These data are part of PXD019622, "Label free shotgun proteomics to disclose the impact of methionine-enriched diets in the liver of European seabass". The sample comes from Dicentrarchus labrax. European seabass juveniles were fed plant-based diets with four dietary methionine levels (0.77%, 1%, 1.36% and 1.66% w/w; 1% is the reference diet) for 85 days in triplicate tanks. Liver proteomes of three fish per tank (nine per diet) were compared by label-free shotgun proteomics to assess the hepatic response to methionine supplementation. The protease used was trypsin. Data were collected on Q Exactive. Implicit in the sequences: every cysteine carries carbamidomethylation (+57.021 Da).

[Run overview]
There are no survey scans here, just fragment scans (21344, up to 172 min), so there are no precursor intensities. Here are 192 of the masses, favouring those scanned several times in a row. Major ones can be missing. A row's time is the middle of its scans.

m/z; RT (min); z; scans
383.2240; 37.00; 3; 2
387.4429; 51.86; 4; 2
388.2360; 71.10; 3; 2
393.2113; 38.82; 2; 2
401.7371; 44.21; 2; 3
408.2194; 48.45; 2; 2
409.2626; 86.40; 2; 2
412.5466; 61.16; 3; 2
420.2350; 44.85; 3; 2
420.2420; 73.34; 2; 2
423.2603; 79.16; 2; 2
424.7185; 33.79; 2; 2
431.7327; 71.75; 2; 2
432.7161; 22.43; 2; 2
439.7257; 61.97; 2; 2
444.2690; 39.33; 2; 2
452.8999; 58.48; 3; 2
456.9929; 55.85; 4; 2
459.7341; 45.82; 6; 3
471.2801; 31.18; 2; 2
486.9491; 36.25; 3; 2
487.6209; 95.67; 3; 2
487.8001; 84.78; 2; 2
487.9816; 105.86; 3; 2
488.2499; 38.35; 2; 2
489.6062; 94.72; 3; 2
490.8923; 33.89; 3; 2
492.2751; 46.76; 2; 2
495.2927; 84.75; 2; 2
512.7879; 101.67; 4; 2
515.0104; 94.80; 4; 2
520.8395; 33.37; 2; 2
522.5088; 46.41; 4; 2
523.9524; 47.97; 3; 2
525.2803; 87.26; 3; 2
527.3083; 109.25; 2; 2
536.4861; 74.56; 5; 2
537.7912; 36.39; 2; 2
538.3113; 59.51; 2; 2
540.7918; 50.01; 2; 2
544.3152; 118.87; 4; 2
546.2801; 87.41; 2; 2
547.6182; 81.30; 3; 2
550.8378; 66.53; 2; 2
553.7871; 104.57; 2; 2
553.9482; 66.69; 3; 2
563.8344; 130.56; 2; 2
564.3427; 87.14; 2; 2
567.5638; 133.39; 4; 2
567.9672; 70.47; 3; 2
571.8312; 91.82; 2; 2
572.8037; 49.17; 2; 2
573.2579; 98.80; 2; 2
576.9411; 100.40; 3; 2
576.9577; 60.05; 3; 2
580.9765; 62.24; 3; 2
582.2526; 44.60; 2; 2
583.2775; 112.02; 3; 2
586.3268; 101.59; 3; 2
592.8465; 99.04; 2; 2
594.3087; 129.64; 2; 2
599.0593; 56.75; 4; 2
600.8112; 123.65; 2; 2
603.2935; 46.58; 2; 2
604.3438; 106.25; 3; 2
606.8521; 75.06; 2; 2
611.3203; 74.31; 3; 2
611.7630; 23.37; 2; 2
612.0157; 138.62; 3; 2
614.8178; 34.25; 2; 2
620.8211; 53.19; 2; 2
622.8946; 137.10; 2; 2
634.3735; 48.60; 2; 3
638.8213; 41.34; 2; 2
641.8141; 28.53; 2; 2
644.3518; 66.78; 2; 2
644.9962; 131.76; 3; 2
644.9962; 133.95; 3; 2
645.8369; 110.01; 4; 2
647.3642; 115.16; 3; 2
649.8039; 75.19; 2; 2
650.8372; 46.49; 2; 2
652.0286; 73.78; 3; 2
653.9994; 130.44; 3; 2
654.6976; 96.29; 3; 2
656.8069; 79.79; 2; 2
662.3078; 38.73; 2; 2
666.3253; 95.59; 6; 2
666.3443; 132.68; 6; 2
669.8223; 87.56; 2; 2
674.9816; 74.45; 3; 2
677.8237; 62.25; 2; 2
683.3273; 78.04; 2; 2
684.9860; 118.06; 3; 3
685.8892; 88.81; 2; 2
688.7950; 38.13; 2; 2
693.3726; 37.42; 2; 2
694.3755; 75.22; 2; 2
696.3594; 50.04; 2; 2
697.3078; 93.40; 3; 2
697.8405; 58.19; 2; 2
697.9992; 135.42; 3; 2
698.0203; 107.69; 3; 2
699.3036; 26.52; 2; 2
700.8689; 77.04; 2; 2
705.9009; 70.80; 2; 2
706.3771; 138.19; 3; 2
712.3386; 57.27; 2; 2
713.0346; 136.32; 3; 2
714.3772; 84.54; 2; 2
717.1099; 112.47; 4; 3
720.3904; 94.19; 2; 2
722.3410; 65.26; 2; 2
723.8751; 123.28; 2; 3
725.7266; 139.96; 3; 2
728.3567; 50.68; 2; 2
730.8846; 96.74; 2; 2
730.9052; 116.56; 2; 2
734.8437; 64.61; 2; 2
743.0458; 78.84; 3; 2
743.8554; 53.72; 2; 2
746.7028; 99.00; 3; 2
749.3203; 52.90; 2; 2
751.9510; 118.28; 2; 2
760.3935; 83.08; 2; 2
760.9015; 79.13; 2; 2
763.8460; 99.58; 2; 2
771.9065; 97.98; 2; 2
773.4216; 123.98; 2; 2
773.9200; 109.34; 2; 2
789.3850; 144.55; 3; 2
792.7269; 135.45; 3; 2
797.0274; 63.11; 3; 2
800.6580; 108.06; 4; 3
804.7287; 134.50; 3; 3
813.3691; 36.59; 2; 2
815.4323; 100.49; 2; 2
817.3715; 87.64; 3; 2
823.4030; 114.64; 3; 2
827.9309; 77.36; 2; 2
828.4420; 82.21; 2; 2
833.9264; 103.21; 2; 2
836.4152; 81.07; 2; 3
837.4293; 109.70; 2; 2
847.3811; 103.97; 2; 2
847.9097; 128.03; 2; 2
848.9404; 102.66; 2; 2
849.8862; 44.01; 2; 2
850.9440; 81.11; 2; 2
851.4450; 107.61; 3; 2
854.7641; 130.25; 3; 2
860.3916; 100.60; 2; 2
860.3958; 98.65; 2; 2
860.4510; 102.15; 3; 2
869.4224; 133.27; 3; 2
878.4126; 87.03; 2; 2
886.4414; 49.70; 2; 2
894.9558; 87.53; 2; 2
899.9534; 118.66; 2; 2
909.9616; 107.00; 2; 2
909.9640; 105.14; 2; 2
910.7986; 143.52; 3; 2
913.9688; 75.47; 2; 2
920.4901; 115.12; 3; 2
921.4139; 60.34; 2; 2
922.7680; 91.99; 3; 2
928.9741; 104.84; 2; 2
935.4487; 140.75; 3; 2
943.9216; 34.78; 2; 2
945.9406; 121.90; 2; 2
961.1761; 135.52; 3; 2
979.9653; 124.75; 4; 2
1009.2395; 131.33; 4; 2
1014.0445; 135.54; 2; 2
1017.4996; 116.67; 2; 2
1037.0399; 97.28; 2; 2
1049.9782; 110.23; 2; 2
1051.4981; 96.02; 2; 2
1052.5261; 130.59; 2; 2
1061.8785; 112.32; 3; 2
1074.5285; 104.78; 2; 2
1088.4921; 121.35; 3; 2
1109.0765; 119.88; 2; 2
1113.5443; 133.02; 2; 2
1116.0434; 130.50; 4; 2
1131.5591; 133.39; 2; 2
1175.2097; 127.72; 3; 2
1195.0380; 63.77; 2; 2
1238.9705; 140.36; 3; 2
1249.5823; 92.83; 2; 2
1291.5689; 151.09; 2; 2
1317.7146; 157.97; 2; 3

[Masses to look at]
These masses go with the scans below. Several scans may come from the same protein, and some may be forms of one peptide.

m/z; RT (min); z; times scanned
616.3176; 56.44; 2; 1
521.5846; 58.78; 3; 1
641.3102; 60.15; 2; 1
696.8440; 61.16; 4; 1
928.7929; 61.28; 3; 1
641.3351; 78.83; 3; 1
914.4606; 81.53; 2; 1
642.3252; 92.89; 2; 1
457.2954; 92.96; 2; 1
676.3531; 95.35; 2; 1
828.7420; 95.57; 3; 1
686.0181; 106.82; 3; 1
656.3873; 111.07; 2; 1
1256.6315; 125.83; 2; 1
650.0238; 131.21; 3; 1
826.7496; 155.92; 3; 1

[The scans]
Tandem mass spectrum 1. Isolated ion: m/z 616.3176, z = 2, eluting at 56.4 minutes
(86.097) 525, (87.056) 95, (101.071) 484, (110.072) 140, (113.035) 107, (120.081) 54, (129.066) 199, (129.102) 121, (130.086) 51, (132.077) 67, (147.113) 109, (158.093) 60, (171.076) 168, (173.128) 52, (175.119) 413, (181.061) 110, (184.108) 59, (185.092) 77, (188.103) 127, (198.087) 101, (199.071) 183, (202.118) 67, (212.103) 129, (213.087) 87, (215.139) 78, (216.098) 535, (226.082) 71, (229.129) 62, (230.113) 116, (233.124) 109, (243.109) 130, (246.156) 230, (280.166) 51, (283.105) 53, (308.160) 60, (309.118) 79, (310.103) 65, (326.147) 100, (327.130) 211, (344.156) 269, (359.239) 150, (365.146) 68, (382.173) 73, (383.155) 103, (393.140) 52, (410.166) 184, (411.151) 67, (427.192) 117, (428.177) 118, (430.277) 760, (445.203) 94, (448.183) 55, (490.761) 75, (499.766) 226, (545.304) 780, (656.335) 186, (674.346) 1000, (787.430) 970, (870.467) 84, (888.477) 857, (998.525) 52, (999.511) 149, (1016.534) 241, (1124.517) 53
Peptide call: TNQTLEDALAR (confidence 0.99)
Source protein: Desmoplakin a (LOC127373778, A0A8C4HWH1)
Labelled peaks:
y_1: 175.119
y_2: 246.156
y_3: 359.239
y_4: 430.277
y_5: 545.304
y_6: 674.346
y_7: 787.430
y_8: 888.477
y_9: 1016.534
b_2: 216.098
b_3: 344.156
b_4: 445.203
y_1-NH3: 158.093
y_2-NH3: 229.129
y_6-H2O: 656.335
y_8-H2O: 870.467
y_9-H2O: 998.525
y_9-NH3: 999.511
y_9-H2O++: 499.766
b_2-H2O: 198.087
b_2-NH3: 199.071
b_3-H2O: 326.147
b_3-NH3: 327.130
b_4-H2O: 427.192
b_4-NH3: 428.177
a_2: 188.103
QT-CO internal: 202.118
QT-H2O internal: 212.103
TL internal: 215.139
QT internal: 230.113
NQ internal: 243.109
imm. L/I: 86.097
imm. N: 87.056
imm. Q: 101.071

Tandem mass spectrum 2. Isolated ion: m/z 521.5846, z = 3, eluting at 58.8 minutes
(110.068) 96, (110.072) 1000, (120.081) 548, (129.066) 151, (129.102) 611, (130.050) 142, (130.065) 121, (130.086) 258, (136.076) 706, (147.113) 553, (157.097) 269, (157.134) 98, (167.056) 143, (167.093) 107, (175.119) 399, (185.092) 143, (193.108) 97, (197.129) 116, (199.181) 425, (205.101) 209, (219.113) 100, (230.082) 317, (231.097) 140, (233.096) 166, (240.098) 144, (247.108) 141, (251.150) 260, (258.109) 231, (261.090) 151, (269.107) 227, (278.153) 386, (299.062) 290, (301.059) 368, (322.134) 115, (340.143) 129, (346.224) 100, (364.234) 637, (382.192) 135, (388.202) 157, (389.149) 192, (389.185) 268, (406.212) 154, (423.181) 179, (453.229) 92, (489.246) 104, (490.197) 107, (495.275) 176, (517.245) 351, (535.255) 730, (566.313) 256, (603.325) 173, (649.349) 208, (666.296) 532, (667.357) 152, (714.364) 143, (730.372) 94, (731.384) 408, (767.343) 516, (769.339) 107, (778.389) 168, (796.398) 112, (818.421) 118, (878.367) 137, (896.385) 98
Peptide call: LLHMATETMEQMK (confidence 0.99)
Source protein: Desmoplakin a (LOC127373778, A0A8C4HWH1)
Labelled peaks:
y_1: 147.113
y_2: 278.153
y_3: 406.212
y_4: 535.255
y_5: 666.296
y_6: 767.343
y_7: 896.385
b_3: 364.234
b_4: 495.275
b_5: 566.313
b_6: 667.357
b_7: 796.398
y_1-H2O: 129.102
y_1-NH3: 130.086
y_3-H2O: 388.202
y_3-NH3: 389.185
y_4-H2O: 517.245
y_7-H2O: 878.367
b_3-H2O: 346.224
b_6-H2O: 649.349
b_7-H2O: 778.389
a_2: 199.181
TM-CO internal: 205.101
TE internal: 231.097
TM internal: 233.096
EQ-H2O internal: 240.098
LH internal: 251.150
EQ internal: 258.109
ME internal: 261.090
HM internal: 269.107
HMA internal: 340.143
LHM internal: 382.192
MEQ internal: 389.149
LHMA internal: 453.229
TMEQ internal: 490.197
imm. H: 110.072

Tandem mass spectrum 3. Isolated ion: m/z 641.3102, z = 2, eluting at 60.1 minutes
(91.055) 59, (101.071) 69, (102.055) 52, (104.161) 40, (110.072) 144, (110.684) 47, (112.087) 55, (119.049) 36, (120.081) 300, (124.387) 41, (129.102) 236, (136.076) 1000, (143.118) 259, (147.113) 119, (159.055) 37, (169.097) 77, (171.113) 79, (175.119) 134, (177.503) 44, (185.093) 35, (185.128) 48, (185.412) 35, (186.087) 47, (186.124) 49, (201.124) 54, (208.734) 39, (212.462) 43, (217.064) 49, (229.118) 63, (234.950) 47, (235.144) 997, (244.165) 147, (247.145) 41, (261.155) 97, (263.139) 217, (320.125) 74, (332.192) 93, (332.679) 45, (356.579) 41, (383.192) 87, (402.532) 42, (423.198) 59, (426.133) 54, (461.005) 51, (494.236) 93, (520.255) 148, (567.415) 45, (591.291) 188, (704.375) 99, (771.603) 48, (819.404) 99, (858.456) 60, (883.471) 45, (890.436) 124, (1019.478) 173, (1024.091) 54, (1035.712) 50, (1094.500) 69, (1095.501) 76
Peptide call: YVEADIAGMANK (confidence 0.99)
Source protein: Si:ch211-286o17.1 (si:ch211-286o17.1, A0A8P4K240)
Labelled peaks:
y_1: 147.113
y_2: 261.155
y_3: 332.192
y_5: 520.255
y_6: 591.291
y_7: 704.375
y_9: 890.436
y_10: 1019.478
b_2: 263.139
y_1-H2O: 129.102
a_2: 235.144
IA internal: 185.128
AN internal: 186.087
VE-CO internal: 201.124
VE internal: 229.118
imm. E: 102.055
imm. Y: 136.076

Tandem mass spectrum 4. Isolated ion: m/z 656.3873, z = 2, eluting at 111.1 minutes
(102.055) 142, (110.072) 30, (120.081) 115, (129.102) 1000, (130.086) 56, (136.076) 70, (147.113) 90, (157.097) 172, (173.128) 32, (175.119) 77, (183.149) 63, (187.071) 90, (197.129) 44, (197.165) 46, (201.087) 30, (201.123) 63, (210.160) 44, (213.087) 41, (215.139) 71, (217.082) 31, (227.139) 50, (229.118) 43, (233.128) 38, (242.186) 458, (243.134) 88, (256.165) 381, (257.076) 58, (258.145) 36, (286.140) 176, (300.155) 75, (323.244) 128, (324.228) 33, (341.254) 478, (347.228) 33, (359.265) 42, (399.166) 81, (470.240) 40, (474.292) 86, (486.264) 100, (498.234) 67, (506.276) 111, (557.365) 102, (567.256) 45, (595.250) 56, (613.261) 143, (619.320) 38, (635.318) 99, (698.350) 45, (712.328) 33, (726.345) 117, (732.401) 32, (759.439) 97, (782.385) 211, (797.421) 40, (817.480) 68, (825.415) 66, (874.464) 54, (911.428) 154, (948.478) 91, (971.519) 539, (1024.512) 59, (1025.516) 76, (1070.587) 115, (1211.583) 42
Peptide call: LKVPDWVDLVK (confidence 0.99)
Source protein: Small ribosomal subunit protein eS19 (A0A8P4JYT0)
Labelled peaks:
y_1: 147.113
y_3: 359.265
y_4: 474.292
y_6: 759.439
y_7: 874.464
y_8: 971.519
y_8++: 486.264
y_9: 1070.587
b_2: 242.186
b_3: 341.254
y_1-H2O: 129.102
y_1-NH3: 130.086
b_3-H2O: 323.244
b_3-NH3: 324.228
PDW internal: 399.166
VPDW internal: 498.234
PDWVD internal: 613.261
PDWVDL internal: 726.345

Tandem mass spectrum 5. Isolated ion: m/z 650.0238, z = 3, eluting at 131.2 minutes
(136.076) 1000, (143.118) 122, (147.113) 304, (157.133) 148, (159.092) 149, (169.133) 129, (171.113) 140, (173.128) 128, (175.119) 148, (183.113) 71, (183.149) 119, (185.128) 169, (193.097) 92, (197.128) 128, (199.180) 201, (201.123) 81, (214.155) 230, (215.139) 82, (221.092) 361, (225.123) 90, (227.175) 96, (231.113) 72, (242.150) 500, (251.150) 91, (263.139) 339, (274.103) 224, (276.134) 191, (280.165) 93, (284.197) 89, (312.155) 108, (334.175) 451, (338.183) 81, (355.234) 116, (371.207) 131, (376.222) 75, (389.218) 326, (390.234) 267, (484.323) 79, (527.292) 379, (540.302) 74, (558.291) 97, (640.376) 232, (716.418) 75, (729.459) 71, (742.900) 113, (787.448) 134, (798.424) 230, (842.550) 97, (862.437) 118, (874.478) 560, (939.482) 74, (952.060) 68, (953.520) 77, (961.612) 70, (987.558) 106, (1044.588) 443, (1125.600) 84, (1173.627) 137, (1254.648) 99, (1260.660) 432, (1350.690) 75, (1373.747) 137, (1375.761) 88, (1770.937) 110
Peptide call: YGLLQISEGLSFLHSGVK (confidence 0.99)
Source protein: SCY1 like pseudokinase 2 (scyl2, A0A8P4KAL4)
Labelled peaks:
y_1: 147.113
y_4: 390.234
y_5: 527.292
y_6: 640.376
y_7: 787.448
y_8: 874.478
y_9: 987.558
y_10: 1044.588
y_11: 1173.627
y_12: 1260.660
y_13: 1373.747
b_2: 221.092
b_3: 334.175
y_14-NH3++: 742.900
b_5-NH3: 558.291
a_2: 193.097
GL-CO internal: 143.118
GL internal: 171.113
IS-CO internal: 173.128
IS-H2O internal: 183.113
LL-CO internal: 199.180
IS internal: 201.123
LQ-CO internal: 214.155
LL internal: 227.175
LQ internal: 242.150
LH internal: 251.150
SEG internal: 274.103
GLL internal: 284.197
LHS internal: 338.183
LLQ internal: 355.234
imm. Y: 136.076

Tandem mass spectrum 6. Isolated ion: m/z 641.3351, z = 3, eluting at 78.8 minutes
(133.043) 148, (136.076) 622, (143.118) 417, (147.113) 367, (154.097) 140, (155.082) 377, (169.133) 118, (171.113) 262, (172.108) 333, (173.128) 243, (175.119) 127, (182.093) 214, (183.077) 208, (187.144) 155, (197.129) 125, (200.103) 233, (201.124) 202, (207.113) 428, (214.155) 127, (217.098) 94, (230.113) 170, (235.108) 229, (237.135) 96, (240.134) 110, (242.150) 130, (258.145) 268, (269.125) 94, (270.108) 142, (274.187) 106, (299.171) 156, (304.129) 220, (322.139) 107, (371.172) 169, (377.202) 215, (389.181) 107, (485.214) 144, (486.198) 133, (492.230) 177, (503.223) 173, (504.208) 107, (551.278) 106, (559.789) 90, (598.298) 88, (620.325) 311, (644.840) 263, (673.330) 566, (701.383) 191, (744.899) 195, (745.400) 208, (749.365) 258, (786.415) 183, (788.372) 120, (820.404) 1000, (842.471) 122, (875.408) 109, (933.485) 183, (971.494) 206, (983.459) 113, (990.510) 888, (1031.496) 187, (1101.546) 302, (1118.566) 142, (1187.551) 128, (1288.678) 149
Peptide call: QASFSIGLQGIAEKDTEK (confidence 0.99)
Source protein: Presequence protease, mitochondrial (pitrm1, A0A8C4ICH9)
Labelled peaks:
y_1: 147.113
y_3: 377.202
y_4: 492.230
y_5: 620.325
y_6: 749.365
y_7: 820.404
y_8: 933.485
y_9: 990.510
y_10: 1118.566
y_10++: 559.789
y_12: 1288.678
y_12++: 644.840
y_13++: 701.383
y_14++: 744.899
b_2: 200.103
y_2-H2O: 258.145
y_10-NH3: 1101.546
y_10-NH3++: 551.278
b_2-H2O: 182.093
b_2-NH3: 183.077
b_3-H2O: 269.125
b_3-NH3: 270.108
b_5-H2O: 503.223
b_5-NH3: 504.208
b_7-H2O: 673.330
b_8-H2O: 786.415
b_10-H2O: 971.494
a_2: 172.108
IG-CO internal: 143.118
IG internal: 171.113
SI-CO internal: 173.128
SI internal: 201.124
SF-CO internal: 207.113
LQ-CO internal: 214.155
SF-H2O internal: 217.098
SF internal: 235.108
LQ internal: 242.150
GLQ internal: 299.171
SFS-H2O internal: 304.129
SFS internal: 322.139
y_14++ isotope: 745.400

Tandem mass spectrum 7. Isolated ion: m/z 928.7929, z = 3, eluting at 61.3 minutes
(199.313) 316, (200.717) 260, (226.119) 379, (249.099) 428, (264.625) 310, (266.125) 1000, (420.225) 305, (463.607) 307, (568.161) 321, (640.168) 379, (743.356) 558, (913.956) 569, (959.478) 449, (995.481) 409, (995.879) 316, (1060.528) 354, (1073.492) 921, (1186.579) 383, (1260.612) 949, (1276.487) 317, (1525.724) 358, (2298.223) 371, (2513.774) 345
Peptide call: HQSEIRPGEPEPQILDYQTQQYK (confidence 0.90)
Source protein: Acyl-coenzyme A oxidase (acox1, A0A8C4HYT9)
Labelled peaks:
y_8: 1073.492
y_9: 1186.579
b_2: 266.125
b_11: 1260.612
b_13++: 743.356
b_16++: 913.956
b_17++: 995.481
y_3-H2O: 420.225
b_2-NH3: 249.099
PQ internal: 226.119

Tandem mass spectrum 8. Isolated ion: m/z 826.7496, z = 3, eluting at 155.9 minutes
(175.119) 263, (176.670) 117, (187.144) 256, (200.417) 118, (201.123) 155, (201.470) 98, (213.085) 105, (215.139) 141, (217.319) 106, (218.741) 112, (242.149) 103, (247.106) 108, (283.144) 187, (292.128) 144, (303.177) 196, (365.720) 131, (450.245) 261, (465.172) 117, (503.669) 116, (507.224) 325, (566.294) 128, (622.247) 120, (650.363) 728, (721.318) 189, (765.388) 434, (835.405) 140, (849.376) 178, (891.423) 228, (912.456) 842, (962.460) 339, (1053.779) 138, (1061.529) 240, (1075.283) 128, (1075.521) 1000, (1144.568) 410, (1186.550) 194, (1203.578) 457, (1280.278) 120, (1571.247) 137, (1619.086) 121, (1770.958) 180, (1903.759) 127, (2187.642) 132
Peptide call: IPFFDDVGAVTLQYFDSLFQR (confidence 0.99)
Source protein: SCY1 like pseudokinase 2 (scyl2, A0A8P4KAL4)
Labelled peaks:
y_1: 175.119
y_2: 303.177
y_3: 450.245
y_5: 650.363
y_6: 765.388
y_7: 912.456
y_8: 1075.521
y_9: 1203.578
b_8: 891.423
b_9: 962.460
b_10: 1061.529
y_9-NH3: 1186.550
b_11-H2O: 1144.568
TL-CO internal: 187.144
VT internal: 201.123
TL internal: 215.139
LQ internal: 242.149
QY internal: 292.128
PFFD internal: 507.224
PFFDD internal: 622.247
PFFDDV internal: 721.318

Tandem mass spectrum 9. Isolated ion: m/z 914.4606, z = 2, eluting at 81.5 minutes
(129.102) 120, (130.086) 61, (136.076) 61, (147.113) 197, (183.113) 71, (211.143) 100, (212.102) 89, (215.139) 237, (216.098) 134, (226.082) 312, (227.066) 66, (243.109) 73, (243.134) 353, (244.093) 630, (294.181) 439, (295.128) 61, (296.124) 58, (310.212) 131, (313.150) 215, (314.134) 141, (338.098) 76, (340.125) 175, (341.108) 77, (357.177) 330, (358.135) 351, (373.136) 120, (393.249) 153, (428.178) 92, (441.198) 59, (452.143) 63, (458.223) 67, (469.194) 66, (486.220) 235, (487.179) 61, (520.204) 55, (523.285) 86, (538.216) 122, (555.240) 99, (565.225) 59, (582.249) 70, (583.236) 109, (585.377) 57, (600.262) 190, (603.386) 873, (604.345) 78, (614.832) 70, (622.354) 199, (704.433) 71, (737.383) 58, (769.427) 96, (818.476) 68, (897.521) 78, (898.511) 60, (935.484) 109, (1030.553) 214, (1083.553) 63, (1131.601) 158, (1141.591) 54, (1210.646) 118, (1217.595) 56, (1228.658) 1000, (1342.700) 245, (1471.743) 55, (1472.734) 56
Peptide call: LENENPTDPNTPLVFK (confidence 0.99)
Source protein: Presequence protease, mitochondrial (pitrm1, A0A8C4ICH9)
Labelled peaks:
y_1: 147.113
y_2: 294.181
y_3: 393.249
y_5: 603.386
y_6: 704.433
y_7: 818.476
y_9: 1030.553
y_10: 1131.601
y_11: 1228.658
y_11++: 614.832
y_12: 1342.700
y_13: 1471.743
b_2: 243.134
b_3: 357.177
b_4: 486.220
b_5: 600.262
y_1-H2O: 129.102
y_1-NH3: 130.086
y_8-H2O: 897.521
y_8-NH3: 898.511
y_11-H2O: 1210.646
b_4-NH3: 469.194
b_5-H2O: 582.249
b_5-NH3: 583.236
a_2: 215.139
a_4: 458.223
PL internal: 211.143
NP internal: 212.102
NT internal: 216.098
EN-H2O internal: 226.082
EN internal: 244.093
PTD-H2O internal: 296.124
PLV internal: 310.212
NPT internal: 313.150
PTD internal: 314.134
NEN-H2O internal: 340.125
NEN internal: 358.135
ENE internal: 373.136
NPTD internal: 428.178
ENEN internal: 487.179
PNTPL internal: 523.285
PNTPLV internal: 622.354
y_13 isotope: 1472.734

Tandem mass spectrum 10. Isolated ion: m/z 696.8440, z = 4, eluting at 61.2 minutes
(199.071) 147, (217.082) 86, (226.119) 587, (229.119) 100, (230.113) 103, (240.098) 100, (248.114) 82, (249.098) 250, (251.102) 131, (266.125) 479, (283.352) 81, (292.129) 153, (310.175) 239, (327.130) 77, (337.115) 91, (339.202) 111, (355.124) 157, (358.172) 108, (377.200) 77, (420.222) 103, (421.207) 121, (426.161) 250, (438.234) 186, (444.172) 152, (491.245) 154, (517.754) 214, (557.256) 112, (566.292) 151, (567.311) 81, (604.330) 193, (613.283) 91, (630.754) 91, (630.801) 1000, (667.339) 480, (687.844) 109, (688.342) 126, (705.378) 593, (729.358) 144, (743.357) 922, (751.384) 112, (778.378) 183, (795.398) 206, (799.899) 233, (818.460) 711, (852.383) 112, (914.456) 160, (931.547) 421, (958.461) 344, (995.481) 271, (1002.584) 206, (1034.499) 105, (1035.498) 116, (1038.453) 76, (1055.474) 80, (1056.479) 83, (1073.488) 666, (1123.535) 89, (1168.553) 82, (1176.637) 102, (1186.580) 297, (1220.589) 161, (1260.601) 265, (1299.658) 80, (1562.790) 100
The same neutral mass as scan 7, at another charge and at about the same time. The peaks in common include that scan's b_2, b_11, b_13++, b_17++, y_8 and y_9.
Peptide call: HQSEIRPGEPEPQILDYQTQQYK (confidence 0.99)
Source protein: Acyl-coenzyme A oxidase (acox1, A0A8C4HYT9)
Labelled peaks:
y_2: 310.175
y_3: 438.234
y_4: 566.292
y_5: 667.339
y_6: 795.398
y_7: 958.461
y_8: 1073.488
y_9: 1186.580
y_10: 1299.658
b_2: 266.125
b_6: 751.384
b_9: 1034.499
b_9++: 517.754
b_11: 1260.601
b_11++: 630.801
b_13++: 743.357
b_14++: 799.899
b_17++: 995.481
y_3-H2O: 420.222
y_3-NH3: 421.207
y_6-NH3: 778.378
y_8-H2O: 1055.474
y_9-H2O: 1168.553
b_2-H2O: 248.114
b_2-NH3: 249.098
SE-H2O internal: 199.071
SE internal: 217.082
PQ internal: 226.119
LD internal: 229.119
QT internal: 230.113
YQ internal: 292.129
PQI internal: 339.202
QTQ internal: 358.172
PQILD internal: 567.311
b_9 isotope: 1035.498
y_8-H2O isotope: 1056.479

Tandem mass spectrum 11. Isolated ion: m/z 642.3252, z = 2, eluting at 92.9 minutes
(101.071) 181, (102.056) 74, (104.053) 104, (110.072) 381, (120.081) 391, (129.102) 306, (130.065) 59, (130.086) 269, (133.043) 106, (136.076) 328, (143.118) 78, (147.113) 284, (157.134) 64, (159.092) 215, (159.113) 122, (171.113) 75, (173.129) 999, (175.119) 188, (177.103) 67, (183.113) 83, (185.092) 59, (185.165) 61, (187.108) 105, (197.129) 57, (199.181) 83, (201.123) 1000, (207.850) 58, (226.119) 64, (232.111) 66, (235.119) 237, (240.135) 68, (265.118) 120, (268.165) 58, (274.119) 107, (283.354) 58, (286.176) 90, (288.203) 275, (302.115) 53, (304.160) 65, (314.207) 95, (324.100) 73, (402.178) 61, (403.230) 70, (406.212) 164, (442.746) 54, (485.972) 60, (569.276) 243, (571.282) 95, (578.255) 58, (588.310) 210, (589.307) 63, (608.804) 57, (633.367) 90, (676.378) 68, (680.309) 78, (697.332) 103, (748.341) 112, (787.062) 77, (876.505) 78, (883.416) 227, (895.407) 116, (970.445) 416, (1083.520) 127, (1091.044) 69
Peptide call: SLISWQYCVK (confidence 0.99)
Source protein: Desmoplakin a (LOC127373778, A0A8C4HWH1)
Labelled peaks:
y_1: 147.113
y_3: 406.212
y_4: 569.276
y_5: 697.332
y_6: 883.416
y_7: 970.445
y_8: 1083.520
b_2: 201.123
b_3: 314.207
y_1-H2O: 129.102
y_1-NH3: 130.086
y_5-NH3: 680.309
b_2-H2O: 183.113
a_2: 173.129
SW internal: 274.119
YC internal: 324.100
SWQ internal: 402.178
imm. Q: 101.071
imm. C(cam): 133.043
imm. Y: 136.076
imm. W: 159.092
Likely co-fragmented peptide: SVVICGQNGIFCGGADIR, 3+, precursor 641.65. Ions: y_1 175.119, b_2 187.108, b_3 286.176, y_2 288.203, y_3 403.230, y_6 588.310, y_7 748.341, y_8 895.407

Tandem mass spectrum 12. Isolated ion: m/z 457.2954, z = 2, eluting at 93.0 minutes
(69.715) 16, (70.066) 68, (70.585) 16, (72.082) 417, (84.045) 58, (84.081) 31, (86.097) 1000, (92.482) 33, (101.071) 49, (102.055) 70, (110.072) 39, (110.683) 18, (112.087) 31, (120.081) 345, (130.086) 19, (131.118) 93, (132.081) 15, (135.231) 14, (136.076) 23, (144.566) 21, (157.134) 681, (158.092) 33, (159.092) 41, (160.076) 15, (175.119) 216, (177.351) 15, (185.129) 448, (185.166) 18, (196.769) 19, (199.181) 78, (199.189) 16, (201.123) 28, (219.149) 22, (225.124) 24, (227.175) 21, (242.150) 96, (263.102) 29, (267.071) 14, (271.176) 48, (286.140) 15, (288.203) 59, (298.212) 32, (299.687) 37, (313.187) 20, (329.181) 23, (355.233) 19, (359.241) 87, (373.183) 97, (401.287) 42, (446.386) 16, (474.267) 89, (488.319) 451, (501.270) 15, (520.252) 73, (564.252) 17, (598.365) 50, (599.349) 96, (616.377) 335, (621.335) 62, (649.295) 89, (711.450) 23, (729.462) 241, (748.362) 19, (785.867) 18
Peptide call: ALLQSLLR (confidence 0.99)
Source protein: Desmoplakin a (LOC127373778, A0A8C4HWH1)
Labelled peaks:
y_1: 175.119
y_2: 288.203
y_3: 401.287
y_4: 488.319
y_5: 616.377
y_6: 729.462
b_2: 185.129
b_3: 298.212
y_1-NH3: 158.092
y_2-NH3: 271.176
y_5-H2O: 598.365
y_5-NH3: 599.349
y_5-H2O++: 299.687
y_6-H2O: 711.450
a_2: 157.134
LL-CO internal: 199.181
SL internal: 201.123
LL internal: 227.175
LQ internal: 242.150
LQS internal: 329.181
LLQ internal: 355.233
imm. Q-NH3: 84.045
imm. L/I: 86.097
imm. Q: 101.071
imm. R-NH3: 112.087

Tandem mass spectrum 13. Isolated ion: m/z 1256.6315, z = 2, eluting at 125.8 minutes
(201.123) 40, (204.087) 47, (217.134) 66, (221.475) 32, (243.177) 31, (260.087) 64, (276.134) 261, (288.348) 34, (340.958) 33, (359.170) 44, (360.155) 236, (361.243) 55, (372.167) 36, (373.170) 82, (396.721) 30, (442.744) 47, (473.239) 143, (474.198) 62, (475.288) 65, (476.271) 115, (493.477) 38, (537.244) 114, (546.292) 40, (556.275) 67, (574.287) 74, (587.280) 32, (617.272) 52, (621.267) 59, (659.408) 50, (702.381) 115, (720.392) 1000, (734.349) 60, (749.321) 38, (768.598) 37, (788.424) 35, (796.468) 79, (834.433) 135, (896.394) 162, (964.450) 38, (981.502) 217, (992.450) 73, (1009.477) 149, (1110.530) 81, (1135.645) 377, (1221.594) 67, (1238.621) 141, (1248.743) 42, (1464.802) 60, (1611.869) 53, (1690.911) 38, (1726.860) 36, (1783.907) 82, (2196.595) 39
Peptide call: ISGDINEGDFSELPELHALSAGLK (confidence 0.90)
Source protein: Acyl-coenzyme A oxidase (acox1, A0A8C4HYT9)
Labelled peaks:
y_5: 475.288
y_7: 659.408
y_8: 796.468
y_11: 1135.645
y_12: 1248.743
y_14: 1464.802
y_15: 1611.869
y_17: 1783.907
b_2: 201.123
b_4: 373.170

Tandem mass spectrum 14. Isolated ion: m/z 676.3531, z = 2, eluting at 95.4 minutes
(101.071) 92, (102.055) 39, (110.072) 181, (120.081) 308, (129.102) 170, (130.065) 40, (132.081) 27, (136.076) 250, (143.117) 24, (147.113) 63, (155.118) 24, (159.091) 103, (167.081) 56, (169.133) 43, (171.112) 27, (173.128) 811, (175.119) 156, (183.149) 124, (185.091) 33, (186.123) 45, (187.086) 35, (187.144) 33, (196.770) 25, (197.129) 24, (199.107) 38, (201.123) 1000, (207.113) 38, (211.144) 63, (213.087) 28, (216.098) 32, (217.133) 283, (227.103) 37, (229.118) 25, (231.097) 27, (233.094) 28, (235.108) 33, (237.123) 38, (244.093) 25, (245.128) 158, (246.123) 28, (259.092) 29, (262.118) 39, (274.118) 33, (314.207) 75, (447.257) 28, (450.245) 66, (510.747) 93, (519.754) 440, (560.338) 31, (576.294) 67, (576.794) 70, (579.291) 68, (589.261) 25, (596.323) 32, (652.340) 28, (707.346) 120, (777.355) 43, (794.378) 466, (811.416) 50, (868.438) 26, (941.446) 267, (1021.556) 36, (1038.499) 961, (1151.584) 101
Peptide call: none found

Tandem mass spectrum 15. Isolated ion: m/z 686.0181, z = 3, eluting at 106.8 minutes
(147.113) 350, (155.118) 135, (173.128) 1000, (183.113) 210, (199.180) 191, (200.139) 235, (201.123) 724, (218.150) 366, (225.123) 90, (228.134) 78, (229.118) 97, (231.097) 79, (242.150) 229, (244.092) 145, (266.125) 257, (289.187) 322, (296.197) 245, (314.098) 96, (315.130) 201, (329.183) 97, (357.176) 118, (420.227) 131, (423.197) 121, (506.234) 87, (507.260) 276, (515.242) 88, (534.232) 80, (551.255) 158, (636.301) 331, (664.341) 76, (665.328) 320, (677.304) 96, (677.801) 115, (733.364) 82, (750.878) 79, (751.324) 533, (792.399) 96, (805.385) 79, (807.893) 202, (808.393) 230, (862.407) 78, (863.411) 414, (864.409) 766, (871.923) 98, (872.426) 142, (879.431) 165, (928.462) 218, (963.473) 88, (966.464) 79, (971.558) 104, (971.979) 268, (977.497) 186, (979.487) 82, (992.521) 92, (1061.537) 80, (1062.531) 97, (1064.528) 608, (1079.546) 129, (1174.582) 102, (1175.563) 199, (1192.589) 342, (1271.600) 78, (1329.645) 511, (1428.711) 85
Peptide call: LSLQDAVHQSIIDESMAAK (confidence 0.99)
Source protein: Desmoplakin a (LOC127373778, A0A8C4HWH1)
Labelled peaks:
y_1: 147.113
y_2: 218.150
y_3: 289.187
y_4: 420.227
y_5: 507.260
y_6: 636.301
y_7: 751.324
y_8: 864.409
y_9: 977.497
y_10: 1064.528
y_11: 1192.589
y_12: 1329.645
y_12++: 665.328
y_13: 1428.711
y_15++: 807.893
y_16++: 871.923
y_17++: 928.462
y_18++: 971.979
b_2: 201.123
b_9: 992.521
b_10: 1079.546
y_2-H2O: 200.139
y_11-H2O: 1174.582
y_11-NH3: 1175.563
y_16-NH3++: 863.411
y_18-NH3++: 963.473
b_2-H2O: 183.113
b_3-H2O: 296.197
b_10-H2O: 1061.537
a_2: 173.128
ID internal: 229.118
LQ internal: 242.150
QD internal: 244.092
HQ internal: 266.125
QDA internal: 315.130
SLQ internal: 329.183
LQD internal: 357.176
DAVH internal: 423.197
y_15++ isotope: 808.393
y_16++ isotope: 872.426
b_10-H2O isotope: 1062.531

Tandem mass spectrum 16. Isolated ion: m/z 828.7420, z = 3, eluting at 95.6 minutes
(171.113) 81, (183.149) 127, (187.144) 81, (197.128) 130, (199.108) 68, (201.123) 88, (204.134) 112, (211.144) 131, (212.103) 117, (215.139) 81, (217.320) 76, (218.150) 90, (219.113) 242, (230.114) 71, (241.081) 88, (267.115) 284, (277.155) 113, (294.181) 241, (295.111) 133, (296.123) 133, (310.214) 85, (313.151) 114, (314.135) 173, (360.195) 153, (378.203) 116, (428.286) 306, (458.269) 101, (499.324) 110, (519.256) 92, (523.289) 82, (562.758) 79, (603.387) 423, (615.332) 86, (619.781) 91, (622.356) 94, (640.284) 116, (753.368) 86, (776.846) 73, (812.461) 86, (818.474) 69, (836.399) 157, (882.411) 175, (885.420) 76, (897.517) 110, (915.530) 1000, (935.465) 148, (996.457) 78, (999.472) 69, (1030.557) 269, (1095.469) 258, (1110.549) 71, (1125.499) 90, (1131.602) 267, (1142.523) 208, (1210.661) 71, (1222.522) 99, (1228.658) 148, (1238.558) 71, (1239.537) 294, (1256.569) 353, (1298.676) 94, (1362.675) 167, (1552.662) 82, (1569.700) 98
Against scan 9, this peptide measures about 656.30 Da heavier. Recurring here: that scan's y_2, y_5, y_7, y_9, y_10 and y_11. Moved by the same mass: that scan's b_4 to 1142.523 (b_9 here), b_5 to 1256.569 (b_10 here).
Peptide call: QEGWRLENENPTDPNTPLVFK (confidence 0.90)
Source protein: Presequence protease, mitochondrial (pitrm1, A0A8C4ICH9)
Labelled peaks:
y_2: 294.181
y_3++: 197.128
y_5: 603.387
y_7: 818.474
y_8: 915.530
y_8++: 458.269
y_9: 1030.557
y_10: 1131.602
y_11: 1228.658
b_9: 1142.523
b_10: 1256.569
b_13: 1569.700
y_2-NH3: 277.155
y_8-H2O: 897.517
b_2-NH3: 241.081
b_5-NH3: 640.284
b_6-NH3: 753.368
b_7-NH3: 882.411
b_8-NH3: 996.457
b_9-NH3: 1125.499
b_9-H2O++: 562.758
b_10-H2O: 1238.558
b_10-NH3: 1239.537
b_10-H2O++: 619.781
b_13-NH3: 1552.662
a_2: 230.114
PT-CO internal: 171.113
PL-CO internal: 183.149
PT internal: 199.108
PL internal: 211.144
NP internal: 212.103
PTD-H2O internal: 296.123
PLV internal: 310.214
NPT internal: 313.151
PTD internal: 314.135
PNTPL internal: 523.289
PNTPLV internal: 622.356

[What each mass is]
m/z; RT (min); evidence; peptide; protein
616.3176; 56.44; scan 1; TNQTLEDALAR; Desmoplakin a (A0A8C4HWH1)
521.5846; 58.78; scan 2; LLHMATETMEQMK; Desmoplakin a (A0A8C4HWH1)
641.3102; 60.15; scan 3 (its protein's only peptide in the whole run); YVEADIAGMANK; si:ch211-286o17.1 (rests on one peptide)
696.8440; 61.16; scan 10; HQSEIRPGEPEPQILDYQTQQYK; acox1
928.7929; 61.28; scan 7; HQSEIRPGEPEPQILDYQTQQYK; acox1
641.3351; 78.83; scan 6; QASFSIGLQGIAEKDTEK; pitrm1
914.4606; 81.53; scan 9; LENENPTDPNTPLVFK; pitrm1
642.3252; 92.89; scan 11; SLISWQYCVK; Desmoplakin a (A0A8C4HWH1)
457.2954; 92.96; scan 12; ALLQSLLR; Desmoplakin a (A0A8C4HWH1)
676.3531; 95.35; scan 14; unassigned; -
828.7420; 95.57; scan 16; QEGWRLENENPTDPNTPLVFK; pitrm1
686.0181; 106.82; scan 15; LSLQDAVHQSIIDESMAAK; Desmoplakin a (A0A8C4HWH1)
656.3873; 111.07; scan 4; LKVPDWVDLVK; Small ribosomal subunit protein eS19 (A0A8P4JYT0)
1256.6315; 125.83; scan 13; ISGDINEGDFSELPELHALSAGLK; acox1
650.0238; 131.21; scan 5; YGLLQISEGLSFLHSGVK; scyl2
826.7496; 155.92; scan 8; IPFFDDVGAVTLQYFDSLFQR; scyl2

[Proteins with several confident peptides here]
- Scans 1, 2, 11, 12 and 15: 5 peptides of Desmoplakin a (LOC127373778, A0A8C4HWH1). These scans cover residues 119-131, 548-557, 781-788, 1063-1073 and 2517-2535 of its 2716 residues.
- Scans 5 and 8: 2 peptides of SCY1 like pseudokinase 2 (scyl2, A0A8P4KAL4). These scans cover residues 156-173 and 324-344 of its 925 residues.
- Scans 6, 9 and 16: 3 peptides of Presequence protease, mitochondrial (pitrm1, A0A8C4ICH9). These scans cover residues 177-197 and 384-401 of its 1025 residues.
- Scans 7, 10 and 13: 2 peptides of Acyl-coenzyme A oxidase (acox1, A0A8C4HYT9). These scans cover residues 310-332 and 357-380 of its 663 residues.